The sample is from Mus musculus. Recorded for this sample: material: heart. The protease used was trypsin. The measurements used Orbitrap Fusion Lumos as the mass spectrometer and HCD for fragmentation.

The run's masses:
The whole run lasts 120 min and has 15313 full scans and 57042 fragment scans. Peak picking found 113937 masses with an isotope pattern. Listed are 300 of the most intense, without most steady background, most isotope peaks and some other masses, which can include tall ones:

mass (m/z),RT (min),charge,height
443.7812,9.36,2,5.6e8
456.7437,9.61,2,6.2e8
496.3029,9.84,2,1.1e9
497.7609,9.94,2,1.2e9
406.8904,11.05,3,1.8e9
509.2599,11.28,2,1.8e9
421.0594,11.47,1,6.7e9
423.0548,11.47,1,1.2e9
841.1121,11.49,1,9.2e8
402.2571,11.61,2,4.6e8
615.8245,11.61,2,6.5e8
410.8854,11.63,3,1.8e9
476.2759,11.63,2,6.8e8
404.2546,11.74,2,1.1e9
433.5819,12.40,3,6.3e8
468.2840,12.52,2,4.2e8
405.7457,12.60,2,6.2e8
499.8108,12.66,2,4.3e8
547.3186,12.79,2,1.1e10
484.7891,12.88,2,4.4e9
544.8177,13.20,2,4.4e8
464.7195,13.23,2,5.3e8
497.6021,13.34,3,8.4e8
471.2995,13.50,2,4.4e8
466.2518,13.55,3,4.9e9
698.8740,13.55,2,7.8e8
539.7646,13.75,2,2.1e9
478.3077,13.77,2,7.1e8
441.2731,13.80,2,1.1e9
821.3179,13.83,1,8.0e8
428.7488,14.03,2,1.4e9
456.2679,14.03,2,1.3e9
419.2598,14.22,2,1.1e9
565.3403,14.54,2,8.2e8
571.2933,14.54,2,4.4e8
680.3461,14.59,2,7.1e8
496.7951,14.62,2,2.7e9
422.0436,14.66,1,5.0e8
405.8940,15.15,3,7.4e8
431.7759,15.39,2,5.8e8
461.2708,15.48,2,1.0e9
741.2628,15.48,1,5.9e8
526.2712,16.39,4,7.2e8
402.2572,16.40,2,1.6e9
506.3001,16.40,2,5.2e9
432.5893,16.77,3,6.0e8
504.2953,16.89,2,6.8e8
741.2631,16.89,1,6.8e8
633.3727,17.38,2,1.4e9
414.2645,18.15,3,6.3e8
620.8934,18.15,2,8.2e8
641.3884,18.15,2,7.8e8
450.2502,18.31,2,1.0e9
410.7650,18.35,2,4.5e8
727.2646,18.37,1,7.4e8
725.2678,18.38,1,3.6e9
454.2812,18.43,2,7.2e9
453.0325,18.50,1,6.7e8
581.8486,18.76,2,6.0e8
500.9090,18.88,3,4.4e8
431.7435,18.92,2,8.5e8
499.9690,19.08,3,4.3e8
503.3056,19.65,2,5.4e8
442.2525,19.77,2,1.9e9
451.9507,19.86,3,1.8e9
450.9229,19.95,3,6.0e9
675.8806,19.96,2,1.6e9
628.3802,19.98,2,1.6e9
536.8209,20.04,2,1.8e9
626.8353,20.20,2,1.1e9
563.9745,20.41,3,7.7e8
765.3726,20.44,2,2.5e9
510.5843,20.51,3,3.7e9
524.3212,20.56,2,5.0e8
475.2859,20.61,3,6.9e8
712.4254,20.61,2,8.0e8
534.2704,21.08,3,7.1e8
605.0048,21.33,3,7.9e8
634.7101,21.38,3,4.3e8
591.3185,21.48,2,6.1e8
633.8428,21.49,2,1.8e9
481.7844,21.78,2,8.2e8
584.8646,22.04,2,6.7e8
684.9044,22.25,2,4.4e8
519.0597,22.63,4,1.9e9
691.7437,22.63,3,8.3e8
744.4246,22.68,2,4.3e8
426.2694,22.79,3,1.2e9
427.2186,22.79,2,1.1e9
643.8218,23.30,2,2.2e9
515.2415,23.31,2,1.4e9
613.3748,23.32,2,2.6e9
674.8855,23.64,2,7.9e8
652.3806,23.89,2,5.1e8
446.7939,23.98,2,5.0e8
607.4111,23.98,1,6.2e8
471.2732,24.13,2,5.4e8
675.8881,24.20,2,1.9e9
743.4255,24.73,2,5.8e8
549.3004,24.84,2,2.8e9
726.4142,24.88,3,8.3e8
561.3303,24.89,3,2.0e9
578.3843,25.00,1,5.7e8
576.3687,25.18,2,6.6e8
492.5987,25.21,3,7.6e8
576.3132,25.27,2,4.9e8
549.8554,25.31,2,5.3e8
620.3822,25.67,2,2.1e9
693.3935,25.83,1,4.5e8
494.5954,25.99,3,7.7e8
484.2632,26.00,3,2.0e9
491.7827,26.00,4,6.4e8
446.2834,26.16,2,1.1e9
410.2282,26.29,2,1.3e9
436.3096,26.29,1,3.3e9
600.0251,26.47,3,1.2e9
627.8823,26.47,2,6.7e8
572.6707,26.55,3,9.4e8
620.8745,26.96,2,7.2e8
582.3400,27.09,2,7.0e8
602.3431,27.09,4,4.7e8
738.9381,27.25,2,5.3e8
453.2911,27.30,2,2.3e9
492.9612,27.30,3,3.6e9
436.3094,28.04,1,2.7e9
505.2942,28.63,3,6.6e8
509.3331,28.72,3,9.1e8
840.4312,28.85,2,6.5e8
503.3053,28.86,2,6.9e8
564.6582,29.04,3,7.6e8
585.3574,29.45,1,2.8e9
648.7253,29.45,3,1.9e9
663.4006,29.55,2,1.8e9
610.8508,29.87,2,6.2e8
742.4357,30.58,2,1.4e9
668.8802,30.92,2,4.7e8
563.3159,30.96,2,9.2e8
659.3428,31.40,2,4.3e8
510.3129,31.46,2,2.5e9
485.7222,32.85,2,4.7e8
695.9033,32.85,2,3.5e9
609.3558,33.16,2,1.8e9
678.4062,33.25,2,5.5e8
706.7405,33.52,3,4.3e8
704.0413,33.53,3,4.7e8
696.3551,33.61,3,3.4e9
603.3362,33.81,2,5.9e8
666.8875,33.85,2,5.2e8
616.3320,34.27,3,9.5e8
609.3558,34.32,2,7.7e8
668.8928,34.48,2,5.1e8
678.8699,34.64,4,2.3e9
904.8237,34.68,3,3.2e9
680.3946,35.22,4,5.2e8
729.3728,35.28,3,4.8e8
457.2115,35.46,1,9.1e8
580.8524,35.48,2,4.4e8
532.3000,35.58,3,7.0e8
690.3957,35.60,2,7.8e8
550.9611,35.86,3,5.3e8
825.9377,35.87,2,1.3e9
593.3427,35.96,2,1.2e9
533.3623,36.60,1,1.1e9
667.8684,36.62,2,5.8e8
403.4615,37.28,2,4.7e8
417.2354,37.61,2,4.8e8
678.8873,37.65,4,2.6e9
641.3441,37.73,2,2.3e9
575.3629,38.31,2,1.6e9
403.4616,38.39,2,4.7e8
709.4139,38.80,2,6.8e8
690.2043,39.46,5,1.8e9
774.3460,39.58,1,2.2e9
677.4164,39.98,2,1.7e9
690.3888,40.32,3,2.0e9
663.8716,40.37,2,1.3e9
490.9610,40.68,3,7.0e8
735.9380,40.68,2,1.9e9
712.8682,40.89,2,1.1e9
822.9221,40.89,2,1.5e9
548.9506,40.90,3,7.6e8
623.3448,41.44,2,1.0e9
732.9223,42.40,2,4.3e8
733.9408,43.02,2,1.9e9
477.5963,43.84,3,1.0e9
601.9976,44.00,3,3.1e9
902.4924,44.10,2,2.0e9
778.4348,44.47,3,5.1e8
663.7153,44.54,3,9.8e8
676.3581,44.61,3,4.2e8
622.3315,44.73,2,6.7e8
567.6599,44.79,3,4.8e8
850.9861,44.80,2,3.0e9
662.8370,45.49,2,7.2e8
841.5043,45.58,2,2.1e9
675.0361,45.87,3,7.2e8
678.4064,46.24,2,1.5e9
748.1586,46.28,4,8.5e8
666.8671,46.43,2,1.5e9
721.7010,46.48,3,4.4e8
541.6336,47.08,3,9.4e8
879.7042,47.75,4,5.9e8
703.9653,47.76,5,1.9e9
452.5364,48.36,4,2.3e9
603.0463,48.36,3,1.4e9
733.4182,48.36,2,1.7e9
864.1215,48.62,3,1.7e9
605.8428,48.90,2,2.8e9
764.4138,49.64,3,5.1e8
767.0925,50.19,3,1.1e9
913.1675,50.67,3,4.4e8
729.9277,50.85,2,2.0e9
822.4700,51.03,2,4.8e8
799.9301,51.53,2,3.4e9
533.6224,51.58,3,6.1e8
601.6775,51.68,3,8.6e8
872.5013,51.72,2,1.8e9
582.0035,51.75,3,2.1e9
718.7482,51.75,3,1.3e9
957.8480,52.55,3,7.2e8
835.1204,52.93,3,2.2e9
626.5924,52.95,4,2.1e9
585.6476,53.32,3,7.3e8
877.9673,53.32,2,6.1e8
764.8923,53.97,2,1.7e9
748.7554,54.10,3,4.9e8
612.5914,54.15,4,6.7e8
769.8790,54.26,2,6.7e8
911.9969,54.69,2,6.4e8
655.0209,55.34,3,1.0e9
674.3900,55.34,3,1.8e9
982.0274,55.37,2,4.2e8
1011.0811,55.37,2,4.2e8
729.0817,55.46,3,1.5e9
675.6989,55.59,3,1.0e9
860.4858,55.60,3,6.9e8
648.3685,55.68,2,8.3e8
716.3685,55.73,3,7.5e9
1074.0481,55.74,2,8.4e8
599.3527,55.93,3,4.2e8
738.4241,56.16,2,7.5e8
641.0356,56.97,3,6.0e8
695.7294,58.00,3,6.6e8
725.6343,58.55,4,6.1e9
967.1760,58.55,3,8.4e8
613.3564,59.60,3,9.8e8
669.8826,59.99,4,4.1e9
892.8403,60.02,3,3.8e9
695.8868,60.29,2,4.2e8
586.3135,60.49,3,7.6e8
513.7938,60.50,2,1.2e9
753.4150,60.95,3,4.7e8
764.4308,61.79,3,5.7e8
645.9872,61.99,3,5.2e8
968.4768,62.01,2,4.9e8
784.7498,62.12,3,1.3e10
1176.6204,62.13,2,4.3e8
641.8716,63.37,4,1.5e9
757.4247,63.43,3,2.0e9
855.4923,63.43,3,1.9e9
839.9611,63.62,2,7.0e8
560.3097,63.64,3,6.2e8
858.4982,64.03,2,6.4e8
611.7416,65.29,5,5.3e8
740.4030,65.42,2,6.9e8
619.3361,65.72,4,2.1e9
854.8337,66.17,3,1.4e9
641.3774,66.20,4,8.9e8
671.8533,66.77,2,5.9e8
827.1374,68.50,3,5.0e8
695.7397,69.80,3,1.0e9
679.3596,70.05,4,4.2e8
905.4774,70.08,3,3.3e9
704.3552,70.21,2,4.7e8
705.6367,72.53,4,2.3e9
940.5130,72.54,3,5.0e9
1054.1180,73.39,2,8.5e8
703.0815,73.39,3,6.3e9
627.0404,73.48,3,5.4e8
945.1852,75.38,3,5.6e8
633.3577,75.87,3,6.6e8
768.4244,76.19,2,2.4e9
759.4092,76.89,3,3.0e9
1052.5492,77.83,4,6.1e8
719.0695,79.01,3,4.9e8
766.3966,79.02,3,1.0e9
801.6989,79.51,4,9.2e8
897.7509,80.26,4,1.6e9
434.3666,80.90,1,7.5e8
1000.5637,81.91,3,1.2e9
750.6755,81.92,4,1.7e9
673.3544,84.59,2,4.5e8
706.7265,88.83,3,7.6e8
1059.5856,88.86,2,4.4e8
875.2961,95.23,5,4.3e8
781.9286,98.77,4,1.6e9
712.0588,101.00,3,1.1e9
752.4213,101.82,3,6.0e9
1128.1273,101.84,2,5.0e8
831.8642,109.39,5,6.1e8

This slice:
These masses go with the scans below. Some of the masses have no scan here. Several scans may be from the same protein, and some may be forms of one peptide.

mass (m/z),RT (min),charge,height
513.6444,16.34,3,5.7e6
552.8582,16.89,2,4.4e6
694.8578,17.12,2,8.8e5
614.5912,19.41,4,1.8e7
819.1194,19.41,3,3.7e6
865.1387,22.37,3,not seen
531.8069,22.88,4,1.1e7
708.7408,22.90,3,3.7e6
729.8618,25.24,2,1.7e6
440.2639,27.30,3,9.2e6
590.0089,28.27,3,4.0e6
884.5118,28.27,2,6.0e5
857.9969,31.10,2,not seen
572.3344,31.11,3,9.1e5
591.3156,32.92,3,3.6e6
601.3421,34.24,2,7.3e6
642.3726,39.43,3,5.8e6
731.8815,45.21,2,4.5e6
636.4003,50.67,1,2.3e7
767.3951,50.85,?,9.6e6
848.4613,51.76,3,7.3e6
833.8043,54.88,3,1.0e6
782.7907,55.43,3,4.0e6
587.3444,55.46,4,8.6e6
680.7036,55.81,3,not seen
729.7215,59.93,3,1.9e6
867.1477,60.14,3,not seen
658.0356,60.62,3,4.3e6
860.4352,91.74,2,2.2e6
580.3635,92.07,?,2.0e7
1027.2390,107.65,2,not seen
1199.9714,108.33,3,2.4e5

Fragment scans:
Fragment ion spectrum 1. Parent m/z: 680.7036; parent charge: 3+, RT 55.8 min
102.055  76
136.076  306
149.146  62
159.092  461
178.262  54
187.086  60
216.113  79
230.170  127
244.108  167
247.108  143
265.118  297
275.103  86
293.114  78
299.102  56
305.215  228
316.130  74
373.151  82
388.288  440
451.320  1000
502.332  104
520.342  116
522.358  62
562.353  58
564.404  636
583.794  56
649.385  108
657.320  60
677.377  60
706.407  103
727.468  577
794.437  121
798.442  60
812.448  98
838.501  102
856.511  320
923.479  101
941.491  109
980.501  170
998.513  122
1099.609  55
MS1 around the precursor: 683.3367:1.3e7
Proposed peptides: {"EYSK(+304.21)EGWEYLK(+304.21)": 0.99}
Peak assignments:
| m/z | ion |
|---|---|
| 102.055 | a1 |
| 136.076 | immonium Y |
| 159.092 | immonium W |
| 216.113 | int(GW-CO) |
| 244.108 | int(GW) |
| 265.118 | a2 |
| 275.103 | b2-H2O |
| 293.114 | b2 |
| 305.215 | whole tag |
| 316.130 | int(WE) |
| 373.151 | int(EGW) |
| 451.320 | y1 |
| 502.332 | int(SK(+304.21)-H2O) |
| 520.342 | int(SK(+304.21)) |
| 562.353 | int(K(+304.21)E) |
| 564.404 | y2 |
| 583.794 | b7-H2O²⁺ |
| 649.385 | int(SK(+304.21)E) |
| 657.320 | b8²⁺ |
| 706.407 | int(SK(+304.21)EG) |
| 727.468 | y3 |
| 794.437 | b4-H2O |
| 812.448 | b4 |
| 838.501 | y4-H2O |
| 856.511 | y4 |
| 923.479 | b5-H2O |
| 941.491 | b5 |
| 980.501 | b6-H2O |
| 998.513 | b6 |
| 1099.609 | y6 |

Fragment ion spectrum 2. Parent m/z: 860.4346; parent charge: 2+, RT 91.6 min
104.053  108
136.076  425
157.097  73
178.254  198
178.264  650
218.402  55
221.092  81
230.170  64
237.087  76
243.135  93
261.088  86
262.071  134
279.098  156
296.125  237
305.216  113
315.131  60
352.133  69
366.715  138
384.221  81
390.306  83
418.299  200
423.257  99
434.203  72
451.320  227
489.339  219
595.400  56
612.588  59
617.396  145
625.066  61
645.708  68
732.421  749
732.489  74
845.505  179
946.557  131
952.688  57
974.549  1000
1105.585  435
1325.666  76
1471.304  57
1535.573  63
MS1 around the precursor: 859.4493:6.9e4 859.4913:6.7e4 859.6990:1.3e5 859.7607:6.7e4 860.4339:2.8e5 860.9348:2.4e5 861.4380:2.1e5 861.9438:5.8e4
Proposed peptides: {"(+304.21)-IAQDLEMYGVNY": 0.99}
Peak assignments:
| m/z | ion |
|---|---|
| 104.053 | immonium M |
| 136.076 | immonium Y |
| 157.097 | int(GV) |
| 221.092 | int(YG) |
| 243.135 | int(LE) |
| 261.088 | int(EM) |
| 279.098 | y2-NH3 |
| 296.125 | y2 |
| 305.216 | whole tag |
| 315.131 | int(AQD) |
| 352.133 | int(MYG) |
| 390.306 | a1 |
| 418.299 | b1 |
| 434.203 | y4-H2O |
| 489.339 | b2 |
| 617.396 | b3 |
| 732.421 | b4 |
| 845.505 | b5 |
| 946.557 | a6 |
| 974.549 | b6 |
| 1105.585 | b7 |
| 1325.666 | b9 |

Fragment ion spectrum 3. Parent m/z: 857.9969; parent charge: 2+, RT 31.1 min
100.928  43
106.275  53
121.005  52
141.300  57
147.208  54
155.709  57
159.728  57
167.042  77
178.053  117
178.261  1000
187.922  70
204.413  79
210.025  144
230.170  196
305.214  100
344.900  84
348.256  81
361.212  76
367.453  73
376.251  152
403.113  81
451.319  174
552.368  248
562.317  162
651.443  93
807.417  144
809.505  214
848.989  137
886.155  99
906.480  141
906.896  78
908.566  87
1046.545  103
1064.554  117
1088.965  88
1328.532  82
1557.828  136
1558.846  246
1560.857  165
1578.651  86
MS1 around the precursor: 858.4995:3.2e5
Proposed peptides: {"(+304.21)-AADGSTVGTVTK(+304.21)": 0.99}
Peak assignments:
| m/z | ion |
|---|---|
| 305.214 | whole tag |
| 348.256 | a1 |
| 376.251 | b1 |
| 451.319 | y1 |
| 552.368 | y2 |
| 562.317 | b3 |
| 651.443 | y3 |
| 807.417 | b6 |
| 809.505 | y5 |
| 848.989 | precursor-H2O²⁺ |
| 906.480 | b7 |
| 908.566 | y6 |
| 1046.545 | b9-H2O |
| 1064.554 | b9 |

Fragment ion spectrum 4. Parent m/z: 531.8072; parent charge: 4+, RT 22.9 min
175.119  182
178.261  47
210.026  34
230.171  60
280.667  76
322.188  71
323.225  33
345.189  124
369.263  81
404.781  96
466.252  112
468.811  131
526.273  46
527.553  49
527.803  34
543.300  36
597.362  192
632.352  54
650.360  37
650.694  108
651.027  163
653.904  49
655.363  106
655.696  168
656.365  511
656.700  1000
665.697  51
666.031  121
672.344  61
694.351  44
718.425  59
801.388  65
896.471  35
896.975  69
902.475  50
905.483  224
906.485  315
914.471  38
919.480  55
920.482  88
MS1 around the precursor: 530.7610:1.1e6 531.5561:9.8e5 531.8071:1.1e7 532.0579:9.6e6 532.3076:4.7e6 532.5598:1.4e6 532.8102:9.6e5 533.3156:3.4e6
Proposed peptides: {"(+304.21)-K(+304.21)AQQELEEQTRR": 0.99}
Peak assignments:
| m/z | ion |
|---|---|
| 175.119 | y1 |
| 280.667 | y4²⁺ |
| 345.189 | y5²⁺ |
| 369.263 | b1²⁺ |
| 404.781 | b2²⁺ |
| 466.252 | y7²⁺ |
| 468.811 | b3²⁺ |
| 527.553 | precursor-NH3⁴⁺ |
| 527.803 | precursor-NH3⁴⁺ iso1 |
| 543.300 | y4-NH3 |
| 597.362 | b5²⁺ |
| 653.904 | b6²⁺ |
| 672.344 | y5-NH3 |
| 694.351 | y11²⁺ |
| 718.425 | b7²⁺ |
| 801.388 | y6-NH3 |
| 914.471 | y7-NH3 |

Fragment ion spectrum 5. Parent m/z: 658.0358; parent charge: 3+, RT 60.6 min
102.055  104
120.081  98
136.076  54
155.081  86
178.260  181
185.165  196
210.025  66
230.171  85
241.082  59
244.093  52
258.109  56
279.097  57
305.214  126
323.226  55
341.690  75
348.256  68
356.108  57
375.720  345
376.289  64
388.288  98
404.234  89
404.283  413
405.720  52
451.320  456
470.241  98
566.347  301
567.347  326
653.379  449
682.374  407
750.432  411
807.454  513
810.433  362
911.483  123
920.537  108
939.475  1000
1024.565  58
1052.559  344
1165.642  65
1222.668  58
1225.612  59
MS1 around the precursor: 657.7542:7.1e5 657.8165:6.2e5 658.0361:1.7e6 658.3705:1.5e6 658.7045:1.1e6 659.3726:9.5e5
Proposed peptides: {"(+304.21)-VYDQELLGPSDK(+304.21)": 0.99}
Peak assignments:
| m/z | ion |
|---|---|
| 102.055 | immonium E |
| 136.076 | immonium Y |
| 155.081 | int(GP) |
| 244.093 | int(DQ) |
| 258.109 | int(QE) |
| 279.097 | int(YD) |
| 305.214 | whole tag |
| 375.720 | y4²⁺ |
| 376.289 | a1 |
| 404.234 | y5²⁺ |
| 404.283 | b1 |
| 451.320 | y1 |
| 566.347 | y2 |
| 567.347 | b2 |
| 653.379 | y3 |
| 682.374 | b3 |
| 750.432 | y4 |
| 807.454 | y5 |
| 810.433 | b4 |
| 911.483 | a5 |
| 920.537 | y6 |
| 939.475 | b5 |
| 1024.565 | a6 |
| 1052.559 | b6 |
| 1165.642 | b7 |
| 1222.668 | b8 |

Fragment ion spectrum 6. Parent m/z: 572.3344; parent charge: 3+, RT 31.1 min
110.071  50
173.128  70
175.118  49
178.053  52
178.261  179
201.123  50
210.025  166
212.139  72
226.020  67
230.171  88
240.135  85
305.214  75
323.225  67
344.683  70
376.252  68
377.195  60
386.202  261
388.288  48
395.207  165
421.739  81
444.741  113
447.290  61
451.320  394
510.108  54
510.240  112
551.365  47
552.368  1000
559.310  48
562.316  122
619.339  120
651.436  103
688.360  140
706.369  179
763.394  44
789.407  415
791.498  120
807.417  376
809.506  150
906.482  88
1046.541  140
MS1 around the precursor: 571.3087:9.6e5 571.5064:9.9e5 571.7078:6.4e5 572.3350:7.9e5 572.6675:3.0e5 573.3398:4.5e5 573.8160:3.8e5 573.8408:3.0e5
The same neutral mass as scan 3, at another charge and at about the same time. Recurring here: scan 3's b1, b3, b6, b7, y1, y2, y3 and y5.
Proposed peptides: {"(+304.21)-AADGSTVGTVTK(+304.21)": 0.99}
Peak assignments:
| m/z | ion |
|---|---|
| 173.128 | int(TV-CO) |
| 201.123 | int(TV) |
| 305.214 | whole tag |
| 376.252 | b1 |
| 447.290 | b2 |
| 451.320 | y1 |
| 552.368 | y2 |
| 562.316 | b3 |
| 619.339 | b4 |
| 651.436 | y3 |
| 688.360 | b5-H2O |
| 706.369 | b5 |
| 789.407 | b6-H2O |
| 791.498 | y5-H2O |
| 807.417 | b6 |
| 809.506 | y5 |
| 906.482 | b7 |
| 1046.541 | b9-H2O |

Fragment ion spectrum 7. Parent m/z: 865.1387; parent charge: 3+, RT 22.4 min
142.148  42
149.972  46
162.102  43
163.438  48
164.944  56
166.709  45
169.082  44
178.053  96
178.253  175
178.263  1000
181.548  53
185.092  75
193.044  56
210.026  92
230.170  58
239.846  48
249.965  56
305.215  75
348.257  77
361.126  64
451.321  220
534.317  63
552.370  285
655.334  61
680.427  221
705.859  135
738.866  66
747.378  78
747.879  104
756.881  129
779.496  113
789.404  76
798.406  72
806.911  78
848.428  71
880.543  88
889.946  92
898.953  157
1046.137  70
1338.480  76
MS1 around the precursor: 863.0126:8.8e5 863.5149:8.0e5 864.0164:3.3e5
Proposed peptides: {"(+304.21)-RLENGSSSSSTTTTTVQTK(+304.21)": 0.90}
Peak assignments:
| m/z | ion |
|---|---|
| 305.215 | whole tag |
| 451.321 | y1 |
| 552.370 | y2 |
| 655.334 | b10²⁺ |
| 680.427 | y3 |
| 705.859 | b11²⁺ |
| 747.378 | b12-H2O²⁺ |
| 747.879 | b12-NH3²⁺ |
| 779.496 | y4 |
| 806.911 | b13²⁺ |
| 848.428 | b14-H2O²⁺ |
| 880.543 | y5 |
| 898.953 | b15-H2O²⁺ |

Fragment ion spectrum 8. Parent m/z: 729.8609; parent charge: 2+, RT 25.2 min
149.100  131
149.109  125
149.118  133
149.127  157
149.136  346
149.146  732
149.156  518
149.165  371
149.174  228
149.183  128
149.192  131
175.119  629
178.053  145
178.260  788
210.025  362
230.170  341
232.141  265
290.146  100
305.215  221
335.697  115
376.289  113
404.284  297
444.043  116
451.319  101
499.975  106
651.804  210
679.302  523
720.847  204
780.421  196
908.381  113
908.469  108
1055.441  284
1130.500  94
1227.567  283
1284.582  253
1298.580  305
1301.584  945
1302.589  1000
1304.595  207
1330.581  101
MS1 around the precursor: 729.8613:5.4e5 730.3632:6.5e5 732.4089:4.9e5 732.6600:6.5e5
Proposed peptides: {"(+304.21)-VFNDQSSSDR": 0.99}
Peak assignments:
| m/z | ion |
|---|---|
| 175.119 | y1 |
| 290.146 | y2 |
| 305.215 | whole tag |
| 376.289 | a1 |
| 404.284 | b1 |
| 679.302 | y6 |
| 780.421 | b4 |
| 908.381 | y8 |
| 1055.441 | y9 |

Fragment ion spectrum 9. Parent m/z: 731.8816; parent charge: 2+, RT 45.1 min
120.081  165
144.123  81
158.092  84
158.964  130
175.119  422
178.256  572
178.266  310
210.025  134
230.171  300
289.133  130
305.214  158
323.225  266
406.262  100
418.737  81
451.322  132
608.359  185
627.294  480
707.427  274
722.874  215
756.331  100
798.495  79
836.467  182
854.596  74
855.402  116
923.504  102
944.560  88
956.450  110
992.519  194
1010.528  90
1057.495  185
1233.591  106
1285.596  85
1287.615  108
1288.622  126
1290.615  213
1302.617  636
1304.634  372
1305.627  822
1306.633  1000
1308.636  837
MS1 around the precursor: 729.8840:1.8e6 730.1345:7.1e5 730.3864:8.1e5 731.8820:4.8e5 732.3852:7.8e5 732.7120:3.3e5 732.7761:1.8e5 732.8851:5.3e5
Proposed peptides: {"(+304.21)-TTTVESSFMR": 0.99}
Peak assignments:
| m/z | ion |
|---|---|
| 120.081 | immonium F |
| 158.092 | y1-NH3 |
| 175.119 | y1 |
| 289.133 | y2-NH3 |
| 305.214 | whole tag |
| 406.262 | b1 |
| 608.359 | b3 |
| 627.294 | y5 |
| 707.427 | b4 |
| 722.874 | precursor-H2O²⁺ |
| 756.331 | y6 |
| 836.467 | b5 |
| 855.402 | y7 |
| 923.504 | b6 |
| 956.450 | y8 |
| 992.519 | b7-H2O |
| 1010.528 | b7 |
| 1057.495 | y9 |
| 1288.622 | b9 |

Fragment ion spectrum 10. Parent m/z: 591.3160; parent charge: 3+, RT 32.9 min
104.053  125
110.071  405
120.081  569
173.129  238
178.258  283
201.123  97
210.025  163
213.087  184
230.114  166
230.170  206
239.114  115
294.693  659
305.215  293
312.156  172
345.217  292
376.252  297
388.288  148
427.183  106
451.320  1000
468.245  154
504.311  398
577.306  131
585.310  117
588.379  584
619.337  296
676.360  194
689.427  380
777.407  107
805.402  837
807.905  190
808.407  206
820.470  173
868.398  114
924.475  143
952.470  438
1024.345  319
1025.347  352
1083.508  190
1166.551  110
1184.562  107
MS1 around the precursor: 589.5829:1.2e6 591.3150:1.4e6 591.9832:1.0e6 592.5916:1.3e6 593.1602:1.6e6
Proposed peptides: {"(+304.21)-AQN(+0.98)GEFMTHK(+304.21)": 0.99}
Peak assignments:
| m/z | ion |
|---|---|
| 104.053 | immonium M |
| 110.071 | immonium H |
| 120.081 | immonium F |
| 239.114 | int(TH) |
| 294.693 | y2²⁺ |
| 305.215 | whole tag |
| 345.217 | y3²⁺ |
| 376.252 | b1 |
| 451.320 | y1 |
| 504.311 | b2 |
| 577.306 | y7²⁺ |
| 585.310 | precursor-H2O³⁺ |
| 588.379 | y2 |
| 619.337 | b3 |
| 676.360 | b4 |
| 689.427 | y3 |
| 777.407 | a5 |
| 805.402 | b5 |
| 820.470 | y4 |
| 924.475 | a6 |
| 952.470 | b6 |
| 1083.508 | b7 |
| 1166.551 | b8-H2O |
| 1184.562 | b8 |

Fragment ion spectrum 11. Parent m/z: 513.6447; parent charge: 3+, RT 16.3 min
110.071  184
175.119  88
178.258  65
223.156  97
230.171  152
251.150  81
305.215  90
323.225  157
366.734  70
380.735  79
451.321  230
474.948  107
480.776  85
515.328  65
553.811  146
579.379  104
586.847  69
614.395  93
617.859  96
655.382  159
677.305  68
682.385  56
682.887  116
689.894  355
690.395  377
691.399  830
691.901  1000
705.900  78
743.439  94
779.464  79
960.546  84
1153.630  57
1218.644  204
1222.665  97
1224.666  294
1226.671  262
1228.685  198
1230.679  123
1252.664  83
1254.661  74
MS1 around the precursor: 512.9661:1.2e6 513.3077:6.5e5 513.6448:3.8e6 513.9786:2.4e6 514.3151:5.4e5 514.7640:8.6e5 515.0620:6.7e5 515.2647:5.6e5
Proposed peptides: {"(+304.21)-ARVEAEQK(+304.21)": 0.90}
Peak assignments:
| m/z | ion |
|---|---|
| 305.215 | whole tag |
| 380.735 | b4²⁺ |
| 451.321 | y1 |
| 480.776 | b6²⁺ |
| 515.328 | b2-NH3 |
| 579.379 | y2 |
| 614.395 | b3-NH3 |
| 691.399 | y3-NH3 |
| 743.439 | b4-NH3 |
| 779.464 | y4 |
| 960.546 | b6 |

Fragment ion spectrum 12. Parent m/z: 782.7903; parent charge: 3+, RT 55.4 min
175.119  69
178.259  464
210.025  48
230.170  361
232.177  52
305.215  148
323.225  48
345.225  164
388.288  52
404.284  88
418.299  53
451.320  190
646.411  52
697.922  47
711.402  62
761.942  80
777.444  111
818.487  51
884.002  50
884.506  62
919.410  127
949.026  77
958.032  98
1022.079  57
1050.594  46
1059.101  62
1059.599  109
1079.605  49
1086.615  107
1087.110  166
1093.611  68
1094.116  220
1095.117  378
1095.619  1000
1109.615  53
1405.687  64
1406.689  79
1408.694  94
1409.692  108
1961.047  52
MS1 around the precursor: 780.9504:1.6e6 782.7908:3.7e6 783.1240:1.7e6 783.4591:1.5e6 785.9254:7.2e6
Proposed peptides: {"(+304.21)-IEREK(+304.21)EELMEK(+304.21)": 0.90}
Peak assignments:
| m/z | ion |
|---|---|
| 305.215 | whole tag |
| 418.299 | b1 |
| 451.320 | y1 |
| 711.402 | y3 |
| 761.942 | b7²⁺ |
| 818.487 | b8²⁺ |
| 884.002 | b9²⁺ |
| 884.506 | b9²⁺ iso1 |

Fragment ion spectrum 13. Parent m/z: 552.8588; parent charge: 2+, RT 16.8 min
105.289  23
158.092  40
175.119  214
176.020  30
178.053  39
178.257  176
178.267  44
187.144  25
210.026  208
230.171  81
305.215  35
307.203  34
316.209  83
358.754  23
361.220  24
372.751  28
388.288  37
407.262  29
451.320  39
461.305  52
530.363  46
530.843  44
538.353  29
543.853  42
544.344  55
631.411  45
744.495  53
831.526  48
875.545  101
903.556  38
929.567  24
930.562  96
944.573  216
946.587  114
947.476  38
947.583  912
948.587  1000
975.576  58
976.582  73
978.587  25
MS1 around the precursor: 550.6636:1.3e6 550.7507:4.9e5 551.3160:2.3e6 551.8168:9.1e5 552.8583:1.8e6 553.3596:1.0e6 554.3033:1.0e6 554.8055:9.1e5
Proposed peptides: {"PK(+304.21)TISVR": 0.70}
Peak assignments:
| m/z | ion |
|---|---|
| 158.092 | y1-NH3 |
| 175.119 | y1 |
| 305.215 | whole tag |
| 361.220 | y3 |
| 372.751 | b4²⁺ |
| 407.262 | b5-H2O²⁺ |
| 530.363 | b2 |
| 543.853 | precursor-H2O²⁺ |
| 544.344 | precursor-NH3²⁺ |
| 631.411 | b3 |
| 744.495 | b4 |
| 831.526 | b5 |

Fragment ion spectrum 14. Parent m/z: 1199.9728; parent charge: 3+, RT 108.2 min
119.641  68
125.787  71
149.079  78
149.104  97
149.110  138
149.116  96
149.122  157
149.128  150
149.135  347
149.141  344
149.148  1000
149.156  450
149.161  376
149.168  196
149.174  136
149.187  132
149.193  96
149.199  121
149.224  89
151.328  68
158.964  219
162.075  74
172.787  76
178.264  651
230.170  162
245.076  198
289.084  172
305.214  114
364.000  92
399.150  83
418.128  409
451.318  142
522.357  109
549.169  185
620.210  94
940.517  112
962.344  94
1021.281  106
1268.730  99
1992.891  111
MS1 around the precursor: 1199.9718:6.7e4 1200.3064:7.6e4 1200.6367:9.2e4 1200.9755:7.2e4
Proposed peptides: {"(+42.01)-MDEMATTQISK(+304.21)DELDELK(+304.21)EAFAK(+304.21)": 0.90}
Peak assignments:
| m/z | ion |
|---|---|
| 289.084 | b2 |
| 305.214 | whole tag |
| 418.128 | b3 |
| 451.318 | y1 |
| 522.357 | y2 |
| 549.169 | b4 |
| 620.210 | b5 |

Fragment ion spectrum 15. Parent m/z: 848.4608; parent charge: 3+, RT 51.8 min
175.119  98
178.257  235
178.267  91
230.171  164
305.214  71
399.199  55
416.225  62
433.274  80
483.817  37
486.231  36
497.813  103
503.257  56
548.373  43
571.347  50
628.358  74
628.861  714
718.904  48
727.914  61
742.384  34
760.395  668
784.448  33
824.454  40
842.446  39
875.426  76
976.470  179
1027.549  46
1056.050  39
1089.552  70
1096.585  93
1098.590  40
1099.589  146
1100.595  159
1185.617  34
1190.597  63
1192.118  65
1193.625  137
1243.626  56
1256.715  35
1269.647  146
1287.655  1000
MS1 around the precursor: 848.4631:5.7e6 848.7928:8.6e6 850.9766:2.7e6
Proposed peptides: {"(+304.21)-QK(+304.21)EFDPTITDGSLSGPSR": 0.99}
Peak assignments:
| m/z | ion |
|---|---|
| 175.119 | y1 |
| 305.214 | whole tag |
| 399.199 | y4-NH3 |
| 416.225 | y4 |
| 433.274 | b1 |
| 486.231 | y5-NH3 |
| 497.813 | b3²⁺ |
| 503.257 | y5 |
| 571.347 | b4²⁺ |
| 628.861 | b5²⁺ |
| 718.904 | b7-H2O²⁺ |
| 727.914 | b7²⁺ |
| 742.384 | y8-H2O |
| 760.395 | y8 |
| 784.448 | b8²⁺ |
| 875.426 | y9 |
| 976.470 | y10 |
| 1056.050 | y17²⁺ |
| 1089.552 | y11 |
| 1190.597 | y12 |
| 1256.715 | b5 |
| 1269.647 | y13-H2O |
| 1287.655 | y13 |

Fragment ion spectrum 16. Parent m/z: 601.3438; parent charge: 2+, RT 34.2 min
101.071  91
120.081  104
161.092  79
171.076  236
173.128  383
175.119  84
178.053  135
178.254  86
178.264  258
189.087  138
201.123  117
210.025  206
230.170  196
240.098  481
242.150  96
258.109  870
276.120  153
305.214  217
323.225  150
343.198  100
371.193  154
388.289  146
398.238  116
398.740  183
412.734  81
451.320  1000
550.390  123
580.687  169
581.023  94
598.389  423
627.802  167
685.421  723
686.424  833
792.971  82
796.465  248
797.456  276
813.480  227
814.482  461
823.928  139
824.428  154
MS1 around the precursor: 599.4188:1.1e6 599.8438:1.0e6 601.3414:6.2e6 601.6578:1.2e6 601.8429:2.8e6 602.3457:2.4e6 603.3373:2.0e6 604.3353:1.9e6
Proposed peptides: {"STSIQSFK(+304.21)": 0.99}
Peak assignments:
| m/z | ion |
|---|---|
| 101.071 | immonium Q |
| 120.081 | immonium F |
| 161.092 | a2 |
| 171.076 | b2-H2O |
| 173.128 | int(SI-CO) |
| 189.087 | b2 |
| 201.123 | int(SI) |
| 242.150 | int(IQ) |
| 258.109 | b3-H2O |
| 276.120 | b3 |
| 305.214 | whole tag |
| 371.193 | b4-H2O |
| 398.238 | y4-H2O²⁺ |
| 451.320 | y1 |
| 598.389 | y2 |
| 685.421 | y3 |
| 813.480 | y4 |

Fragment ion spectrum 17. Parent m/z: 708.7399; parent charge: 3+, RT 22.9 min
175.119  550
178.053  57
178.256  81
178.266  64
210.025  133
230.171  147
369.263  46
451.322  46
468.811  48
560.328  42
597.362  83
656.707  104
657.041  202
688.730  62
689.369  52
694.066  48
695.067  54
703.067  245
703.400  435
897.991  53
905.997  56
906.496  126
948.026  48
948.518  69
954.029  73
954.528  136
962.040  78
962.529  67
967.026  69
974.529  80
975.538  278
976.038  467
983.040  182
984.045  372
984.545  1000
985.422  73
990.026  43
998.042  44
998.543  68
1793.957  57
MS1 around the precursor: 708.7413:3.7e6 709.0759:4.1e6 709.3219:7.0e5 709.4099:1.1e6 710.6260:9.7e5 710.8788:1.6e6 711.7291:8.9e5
Same neutral mass as scan 4, in a different charge state and at about the same time. The peaks in common include that scan's b1²⁺, b3²⁺, b5²⁺ and y1.
Proposed peptides: {"(+304.21)-K(+304.21)AQQELEEQTRR": 0.99}
Peak assignments:
| m/z | ion |
|---|---|
| 175.119 | y1 |
| 369.263 | b1²⁺ |
| 468.811 | b3²⁺ |
| 560.328 | y4 |
| 597.362 | b5²⁺ |
| 689.369 | y5 |
| 703.067 | precursor-NH3³⁺ |
| 703.400 | precursor-NH3³⁺ iso1 |

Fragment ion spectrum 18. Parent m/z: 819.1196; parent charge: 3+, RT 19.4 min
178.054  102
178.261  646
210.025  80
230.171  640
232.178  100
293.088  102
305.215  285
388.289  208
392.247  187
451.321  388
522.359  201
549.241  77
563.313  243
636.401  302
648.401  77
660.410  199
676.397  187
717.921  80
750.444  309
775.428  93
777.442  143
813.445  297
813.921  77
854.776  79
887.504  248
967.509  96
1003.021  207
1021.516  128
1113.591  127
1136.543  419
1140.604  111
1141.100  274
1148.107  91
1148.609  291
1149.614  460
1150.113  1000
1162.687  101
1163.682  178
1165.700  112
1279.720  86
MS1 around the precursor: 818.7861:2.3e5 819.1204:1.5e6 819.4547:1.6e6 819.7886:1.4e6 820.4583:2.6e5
Proposed peptides: {"(+304.21)-SGNLTEDDK(+304.21)HNNAK(+304.21)": 0.99}
Peak assignments:
| m/z | ion |
|---|---|
| 305.215 | whole tag |
| 392.247 | b1 |
| 451.321 | y1 |
| 522.359 | y2 |
| 563.313 | b3 |
| 636.401 | y3 |
| 648.401 | a4 |
| 660.410 | y6²⁺ |
| 676.397 | b4 |
| 717.921 | y7²⁺ |
| 750.444 | y4 |
| 775.428 | y8²⁺ |
| 777.442 | b5 |
| 813.445 | precursor-NH3³⁺ |
| 887.504 | y5 |
| 1003.021 | b13²⁺ |
| 1021.516 | b7 |
| 1136.543 | b8 |

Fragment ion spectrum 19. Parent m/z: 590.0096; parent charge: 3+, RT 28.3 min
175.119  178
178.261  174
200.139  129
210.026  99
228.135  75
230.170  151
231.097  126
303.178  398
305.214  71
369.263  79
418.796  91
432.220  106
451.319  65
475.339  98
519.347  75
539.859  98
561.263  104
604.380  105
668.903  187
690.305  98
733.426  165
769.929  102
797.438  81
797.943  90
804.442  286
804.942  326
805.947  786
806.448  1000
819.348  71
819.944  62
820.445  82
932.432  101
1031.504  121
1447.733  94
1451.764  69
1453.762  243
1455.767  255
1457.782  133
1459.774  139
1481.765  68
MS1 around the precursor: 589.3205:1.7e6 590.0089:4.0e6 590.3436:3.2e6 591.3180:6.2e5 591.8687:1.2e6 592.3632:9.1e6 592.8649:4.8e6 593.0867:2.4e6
Proposed peptides: {"(+304.21)-K(+304.21)VLEEEEQR": 0.99}
Peak assignments:
| m/z | ion |
|---|---|
| 175.119 | y1 |
| 303.178 | y2 |
| 305.214 | whole tag |
| 369.263 | b1²⁺ |
| 418.796 | b2²⁺ |
| 432.220 | y3 |
| 475.339 | b3²⁺ |
| 539.859 | b4²⁺ |
| 561.263 | y4 |
| 604.380 | b5²⁺ |
| 668.903 | b6²⁺ |
| 690.305 | y5 |
| 733.426 | b7²⁺ |
| 819.348 | y6 |
| 932.432 | y7 |
| 1031.504 | y8 |

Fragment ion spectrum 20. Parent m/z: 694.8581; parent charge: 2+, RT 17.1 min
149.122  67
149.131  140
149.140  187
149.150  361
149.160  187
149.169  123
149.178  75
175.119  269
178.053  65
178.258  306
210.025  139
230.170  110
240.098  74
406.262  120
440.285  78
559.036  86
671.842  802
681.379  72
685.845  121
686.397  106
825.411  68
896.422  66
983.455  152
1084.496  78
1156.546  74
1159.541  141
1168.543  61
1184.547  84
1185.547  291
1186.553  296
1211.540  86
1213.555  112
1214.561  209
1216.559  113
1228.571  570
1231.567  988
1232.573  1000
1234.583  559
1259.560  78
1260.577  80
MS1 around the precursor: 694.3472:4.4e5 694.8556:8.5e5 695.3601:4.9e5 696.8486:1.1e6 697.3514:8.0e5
Proposed peptides: {"(+304.21)-TSTSFGSQNR": 0.90}
Peak assignments:
| m/z | ion |
|---|---|
| 175.119 | y1 |
| 406.262 | b1 |
| 681.379 | b4 |
| 896.422 | y8 |
| 983.455 | y9 |

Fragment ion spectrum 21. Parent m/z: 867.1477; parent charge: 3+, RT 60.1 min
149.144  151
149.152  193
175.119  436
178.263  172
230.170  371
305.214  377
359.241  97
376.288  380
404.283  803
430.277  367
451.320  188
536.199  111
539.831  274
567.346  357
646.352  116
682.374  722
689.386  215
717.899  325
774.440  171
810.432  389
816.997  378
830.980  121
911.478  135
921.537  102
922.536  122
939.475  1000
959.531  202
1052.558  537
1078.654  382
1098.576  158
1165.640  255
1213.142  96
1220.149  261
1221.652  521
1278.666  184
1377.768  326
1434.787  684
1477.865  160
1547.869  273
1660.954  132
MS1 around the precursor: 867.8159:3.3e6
Relative to scan 5, this peptide measures about 627.34 Da heavier. Recurring here: scan 5's b1, b2, b3, b4, b5, b6 and b7. Moved by the same mass, divided by the ion's charge: scan 5's y1 to 1078.654 (y7 here), y4 to 1377.768 (y10 here), y4²⁺ to 689.386 (y10²⁺ here), y5 to 1434.787 (y11 here), y5²⁺ to 717.899 (y11²⁺ here).
Proposed peptides: {"(+304.21)-VYDQELLGPSDK(+304.21)SEAALR": 0.99}
Peak assignments:
| m/z | ion |
|---|---|
| 175.119 | y1 |
| 305.214 | whole tag |
| 359.241 | y3 |
| 376.288 | a1 |
| 404.283 | b1 |
| 430.277 | y4 |
| 536.199 | int(YDQE) |
| 539.831 | y7²⁺ |
| 567.346 | b2 |
| 646.352 | y6 |
| 682.374 | b3 |
| 689.386 | y10²⁺ |
| 717.899 | y11²⁺ |
| 774.440 | y12²⁺ |
| 810.432 | b4 |
| 830.980 | y13²⁺ |
| 911.478 | a5 |
| 939.475 | b5 |
| 959.531 | y15²⁺ |
| 1052.558 | b6 |
| 1078.654 | y7 |
| 1098.576 | y17²⁺ |
| 1165.640 | b7 |
| 1377.768 | y10 |
| 1434.787 | y11 |
| 1547.869 | y12 |
| 1660.954 | y13 |

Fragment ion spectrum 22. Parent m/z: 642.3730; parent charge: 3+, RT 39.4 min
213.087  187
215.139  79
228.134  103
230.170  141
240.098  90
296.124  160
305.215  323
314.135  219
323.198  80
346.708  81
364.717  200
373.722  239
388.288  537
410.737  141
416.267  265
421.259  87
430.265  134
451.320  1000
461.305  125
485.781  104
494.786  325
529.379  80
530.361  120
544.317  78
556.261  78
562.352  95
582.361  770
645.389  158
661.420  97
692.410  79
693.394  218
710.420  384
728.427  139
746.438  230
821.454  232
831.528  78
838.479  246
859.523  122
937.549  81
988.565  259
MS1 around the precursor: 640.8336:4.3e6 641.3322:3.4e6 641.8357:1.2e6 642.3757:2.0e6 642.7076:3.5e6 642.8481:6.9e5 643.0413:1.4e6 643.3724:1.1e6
Proposed peptides: {"K(+304.21)PDTIEVQQMK(+304.21)": 0.95}
Peak assignments:
| m/z | ion |
|---|---|
| 213.087 | int(PD) |
| 215.139 | int(TI) |
| 228.134 | int(VQ) |
| 296.124 | int(PDT-H2O) |
| 305.215 | whole tag |
| 314.135 | int(PDT) |
| 323.198 | b3²⁺ |
| 364.717 | b4-H2O²⁺ |
| 373.722 | b4²⁺ |
| 421.259 | b5-H2O²⁺ |
| 430.265 | b5²⁺ |
| 451.320 | y1 |
| 485.781 | b6-H2O²⁺ |
| 494.786 | b6²⁺ |
| 530.361 | b2 |
| 544.317 | b7²⁺ |
| 556.261 | int(PDTIE) |
| 582.361 | y2 |
| 645.389 | b3 |
| 692.410 | y3-H2O |
| 693.394 | y3-NH3 |
| 710.420 | y3 |
| 728.427 | b4-H2O |
| 746.438 | b4 |
| 821.454 | y4-NH3 |
| 831.528 | a5 |
| 838.479 | y4 |
| 859.523 | b5 |
| 937.549 | y5 |
| 988.565 | b6 |

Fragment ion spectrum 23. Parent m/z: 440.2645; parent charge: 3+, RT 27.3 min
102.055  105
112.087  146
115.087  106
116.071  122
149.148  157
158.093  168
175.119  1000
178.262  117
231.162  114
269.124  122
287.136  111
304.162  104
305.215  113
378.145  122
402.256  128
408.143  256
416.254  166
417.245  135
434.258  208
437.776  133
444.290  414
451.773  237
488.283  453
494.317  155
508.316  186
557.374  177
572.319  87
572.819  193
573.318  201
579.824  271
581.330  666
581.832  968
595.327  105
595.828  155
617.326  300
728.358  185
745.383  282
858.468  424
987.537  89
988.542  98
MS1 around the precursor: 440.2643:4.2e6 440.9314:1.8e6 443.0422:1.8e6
Proposed peptides: {"(+304.21)-RLQEALER": 0.99}
Peak assignments:
| m/z | ion |
|---|---|
| 102.055 | immonium E |
| 112.087 | immonium R-NH3 |
| 158.093 | y1-NH3 |
| 175.119 | y1 |
| 231.162 | b1²⁺ |
| 287.136 | y2-NH3 |
| 304.162 | y2 |
| 305.215 | whole tag |
| 416.254 | b4²⁺ |
| 417.245 | y3 |
| 434.258 | precursor-H2O³⁺ |
| 451.773 | b5²⁺ |
| 488.283 | y4 |
| 508.316 | b6²⁺ |
| 557.374 | b2-NH3 |
| 617.326 | y5 |
| 728.358 | y6-NH3 |
| 745.383 | y6 |
| 858.468 | y7 |

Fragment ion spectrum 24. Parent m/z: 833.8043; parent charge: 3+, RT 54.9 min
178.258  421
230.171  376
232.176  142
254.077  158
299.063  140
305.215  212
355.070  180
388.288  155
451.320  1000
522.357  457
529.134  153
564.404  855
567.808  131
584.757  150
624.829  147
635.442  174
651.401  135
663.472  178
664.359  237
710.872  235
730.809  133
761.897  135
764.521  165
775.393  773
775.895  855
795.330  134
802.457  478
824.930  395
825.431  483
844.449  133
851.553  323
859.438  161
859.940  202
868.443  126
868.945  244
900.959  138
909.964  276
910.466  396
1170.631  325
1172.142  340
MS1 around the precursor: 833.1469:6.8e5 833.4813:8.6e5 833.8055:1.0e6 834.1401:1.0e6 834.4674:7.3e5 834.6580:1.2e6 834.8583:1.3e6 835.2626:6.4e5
Proposed peptides: {"(+304.21)-SSLRGEAENATEVSTVLK(+304.21)": 0.99}
Peak assignments:
| m/z | ion |
|---|---|
| 305.215 | whole tag |
| 451.320 | y1 |
| 564.404 | y2 |
| 567.808 | b8²⁺ |
| 624.829 | b9²⁺ |
| 663.472 | y3 |
| 710.872 | b11²⁺ |
| 764.521 | y4 |
| 775.393 | b12²⁺ |
| 775.895 | b12²⁺ iso1 |
| 824.930 | b13²⁺ |
| 825.431 | b13²⁺ iso1 |
| 851.553 | y5 |
| 859.438 | b14-H2O²⁺ |
| 859.940 | b14-H2O²⁺ iso1 |
| 868.443 | b14²⁺ |
| 868.945 | b14²⁺ iso1 |
| 909.964 | b15-H2O²⁺ |
| 910.466 | b15-H2O²⁺ iso1 |

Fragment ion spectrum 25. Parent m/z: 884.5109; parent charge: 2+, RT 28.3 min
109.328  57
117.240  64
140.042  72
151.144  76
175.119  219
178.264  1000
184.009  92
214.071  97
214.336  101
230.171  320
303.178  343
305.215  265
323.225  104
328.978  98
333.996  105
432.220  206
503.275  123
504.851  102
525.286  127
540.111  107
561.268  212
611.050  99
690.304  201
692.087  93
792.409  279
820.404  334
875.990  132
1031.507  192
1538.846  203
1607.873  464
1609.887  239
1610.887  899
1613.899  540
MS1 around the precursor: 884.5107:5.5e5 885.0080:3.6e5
Same neutral mass as scan 19, in a different charge state and at about the same time. The peaks in common include scan 19's y1, y2, y3, y4, y5 and y8.
Proposed peptides: {"(+304.21)-K(+304.21)VLEEEEQR": 0.99}
Peak assignments:
| m/z | ion |
|---|---|
| 175.119 | y1 |
| 303.178 | y2 |
| 305.215 | whole tag |
| 432.220 | y3 |
| 561.268 | y4 |
| 690.304 | y5 |
| 875.990 | precursor-NH3²⁺ |
| 1031.507 | y8 |

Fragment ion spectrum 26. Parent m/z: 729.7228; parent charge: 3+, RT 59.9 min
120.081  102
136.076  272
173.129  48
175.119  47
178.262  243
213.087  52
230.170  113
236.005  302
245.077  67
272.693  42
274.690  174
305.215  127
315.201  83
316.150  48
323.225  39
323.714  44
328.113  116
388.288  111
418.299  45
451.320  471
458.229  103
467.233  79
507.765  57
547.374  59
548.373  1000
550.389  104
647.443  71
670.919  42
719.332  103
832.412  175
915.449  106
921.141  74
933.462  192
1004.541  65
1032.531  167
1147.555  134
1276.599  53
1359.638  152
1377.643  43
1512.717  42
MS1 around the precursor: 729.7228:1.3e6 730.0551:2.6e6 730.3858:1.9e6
Proposed peptides: none found

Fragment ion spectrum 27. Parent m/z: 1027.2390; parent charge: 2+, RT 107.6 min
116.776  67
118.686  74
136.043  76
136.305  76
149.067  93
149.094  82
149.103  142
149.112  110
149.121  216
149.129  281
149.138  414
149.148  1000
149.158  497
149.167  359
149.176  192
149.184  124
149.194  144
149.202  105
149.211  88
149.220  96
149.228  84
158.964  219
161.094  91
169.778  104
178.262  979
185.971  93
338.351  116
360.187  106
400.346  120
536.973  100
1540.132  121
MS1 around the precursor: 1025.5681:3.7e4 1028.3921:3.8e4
Proposed peptides: unknown

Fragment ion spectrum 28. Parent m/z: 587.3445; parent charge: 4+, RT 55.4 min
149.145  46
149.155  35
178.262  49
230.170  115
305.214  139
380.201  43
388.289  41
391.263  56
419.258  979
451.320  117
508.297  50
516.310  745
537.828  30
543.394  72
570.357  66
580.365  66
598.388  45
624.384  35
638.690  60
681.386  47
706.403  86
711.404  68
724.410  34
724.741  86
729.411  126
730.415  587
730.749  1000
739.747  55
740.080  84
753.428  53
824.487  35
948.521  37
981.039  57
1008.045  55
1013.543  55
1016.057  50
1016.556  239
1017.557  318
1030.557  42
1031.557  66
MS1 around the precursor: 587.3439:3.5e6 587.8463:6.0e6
Proposed peptides: {"(+304.21)-IEREK(+304.21)EELMEK(+304.21)": 0.90}
Peak assignments:
| m/z | ion |
|---|---|
| 305.214 | whole tag |
| 451.320 | y1 |
| 508.297 | b7³⁺ |
| 580.365 | y2 |
| 624.384 | b5-NH3²⁺ |
| 711.404 | y3 |
| 753.428 | b7-NH3²⁺ |
| 824.487 | y4 |
| 948.521 | b10²⁺ |

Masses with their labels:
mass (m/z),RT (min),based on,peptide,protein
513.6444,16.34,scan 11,(+304.21)-ARVEAEQK(+304.21),Cald1
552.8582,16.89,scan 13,PK(+304.21)TISVR (uncertain),"Msn, if the peptide is right"
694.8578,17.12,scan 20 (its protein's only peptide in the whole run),(+304.21)-TSTSFGSQNR,Samd4a (rests on one peptide)
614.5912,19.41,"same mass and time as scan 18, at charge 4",(+304.21)-SGNLTEDDK(+304.21)HNNAK(+304.21),Pls3
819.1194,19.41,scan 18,(+304.21)-SGNLTEDDK(+304.21)HNNAK(+304.21),Pls3
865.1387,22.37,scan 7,(+304.21)-RLENGSSSSSTTTTTVQTK(+304.21),Smtn
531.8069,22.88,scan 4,(+304.21)-K(+304.21)AQQELEEQTRR,Msn
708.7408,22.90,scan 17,(+304.21)-K(+304.21)AQQELEEQTRR,Msn
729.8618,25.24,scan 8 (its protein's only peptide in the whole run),(+304.21)-VFNDQSSSDR,Otub2 (rests on one peptide)
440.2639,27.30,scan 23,(+304.21)-RLQEALER,Cald1
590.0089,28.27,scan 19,(+304.21)-K(+304.21)VLEEEEQR,Cald1
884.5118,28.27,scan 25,(+304.21)-K(+304.21)VLEEEEQR,Cald1
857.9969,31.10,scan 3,(+304.21)-AADGSTVGTVTK(+304.21),Smtn
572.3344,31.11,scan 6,(+304.21)-AADGSTVGTVTK(+304.21),Smtn
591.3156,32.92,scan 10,(+304.21)-AQN(+0.98)GEFMTHK(+304.21),Cald1
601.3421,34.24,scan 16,STSIQSFK(+304.21),Pls3
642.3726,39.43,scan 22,K(+304.21)PDTIEVQQMK(+304.21),Msn (or a close relative)
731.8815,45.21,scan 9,(+304.21)-TTTVESSFMR,Smtn
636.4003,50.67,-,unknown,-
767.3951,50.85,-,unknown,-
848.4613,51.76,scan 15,(+304.21)-QK(+304.21)EFDPTITDGSLSGPSR,Cald1
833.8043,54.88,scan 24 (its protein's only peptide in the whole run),(+304.21)-SSLRGEAENATEVSTVLK(+304.21),Pkn1 (rests on one peptide)
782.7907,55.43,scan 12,(+304.21)-IEREK(+304.21)EELMEK(+304.21),Msn
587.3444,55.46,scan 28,(+304.21)-IEREK(+304.21)EELMEK(+304.21),Msn
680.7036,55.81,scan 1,EYSK(+304.21)EGWEYLK(+304.21),Micos13
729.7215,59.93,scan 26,unknown,-
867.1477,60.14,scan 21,(+304.21)-VYDQELLGPSDK(+304.21)SEAALR,Micos13
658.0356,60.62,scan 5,(+304.21)-VYDQELLGPSDK(+304.21),Micos13
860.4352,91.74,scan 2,(+304.21)-IAQDLEMYGVNY,Msn (or a close relative)
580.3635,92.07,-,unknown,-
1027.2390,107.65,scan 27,unknown,-
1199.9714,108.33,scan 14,(+42.01)-MDEMATTQISK(+304.21)DELDELK(+304.21)EAFAK(+304.21),Pls3

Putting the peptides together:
- Scans 1, 5 and 21: 3 peptides of MICOS complex subunit MIC13 (Micos13, Q8R404). These scans cover residues 25-42 and 105-115 of its 119 residues.
- Scans 2, 4, 12, 17, 22 and 28: 4 peptides of Moesin (Msn, P26041). These scans cover residues 194-205, 296-306, 340-350 and 360-371 of its 577 residues. 2 of the peptides could also come from a close relative. Scan 13 may belong here too.
- Scans 3, 6, 7 and 9: 3 peptides of Smoothelin (Smtn, Q921U8). These scans cover residues 655-666 and 682-710 of its 923 residues.
- Scans 10, 11, 15, 19, 23 and 25: 5 peptides of Caldesmon 1 (Cald1, E9QA15). These scans cover residues 110-135, 293-300, 470-479 and 553-561 of its 768 residues.
- Scans 14, 16 and 18: 3 peptides of Plastin-3 (Pls3, Q99K51). These scans cover residues 1-23, 538-545 and 574-587 of its 630 residues.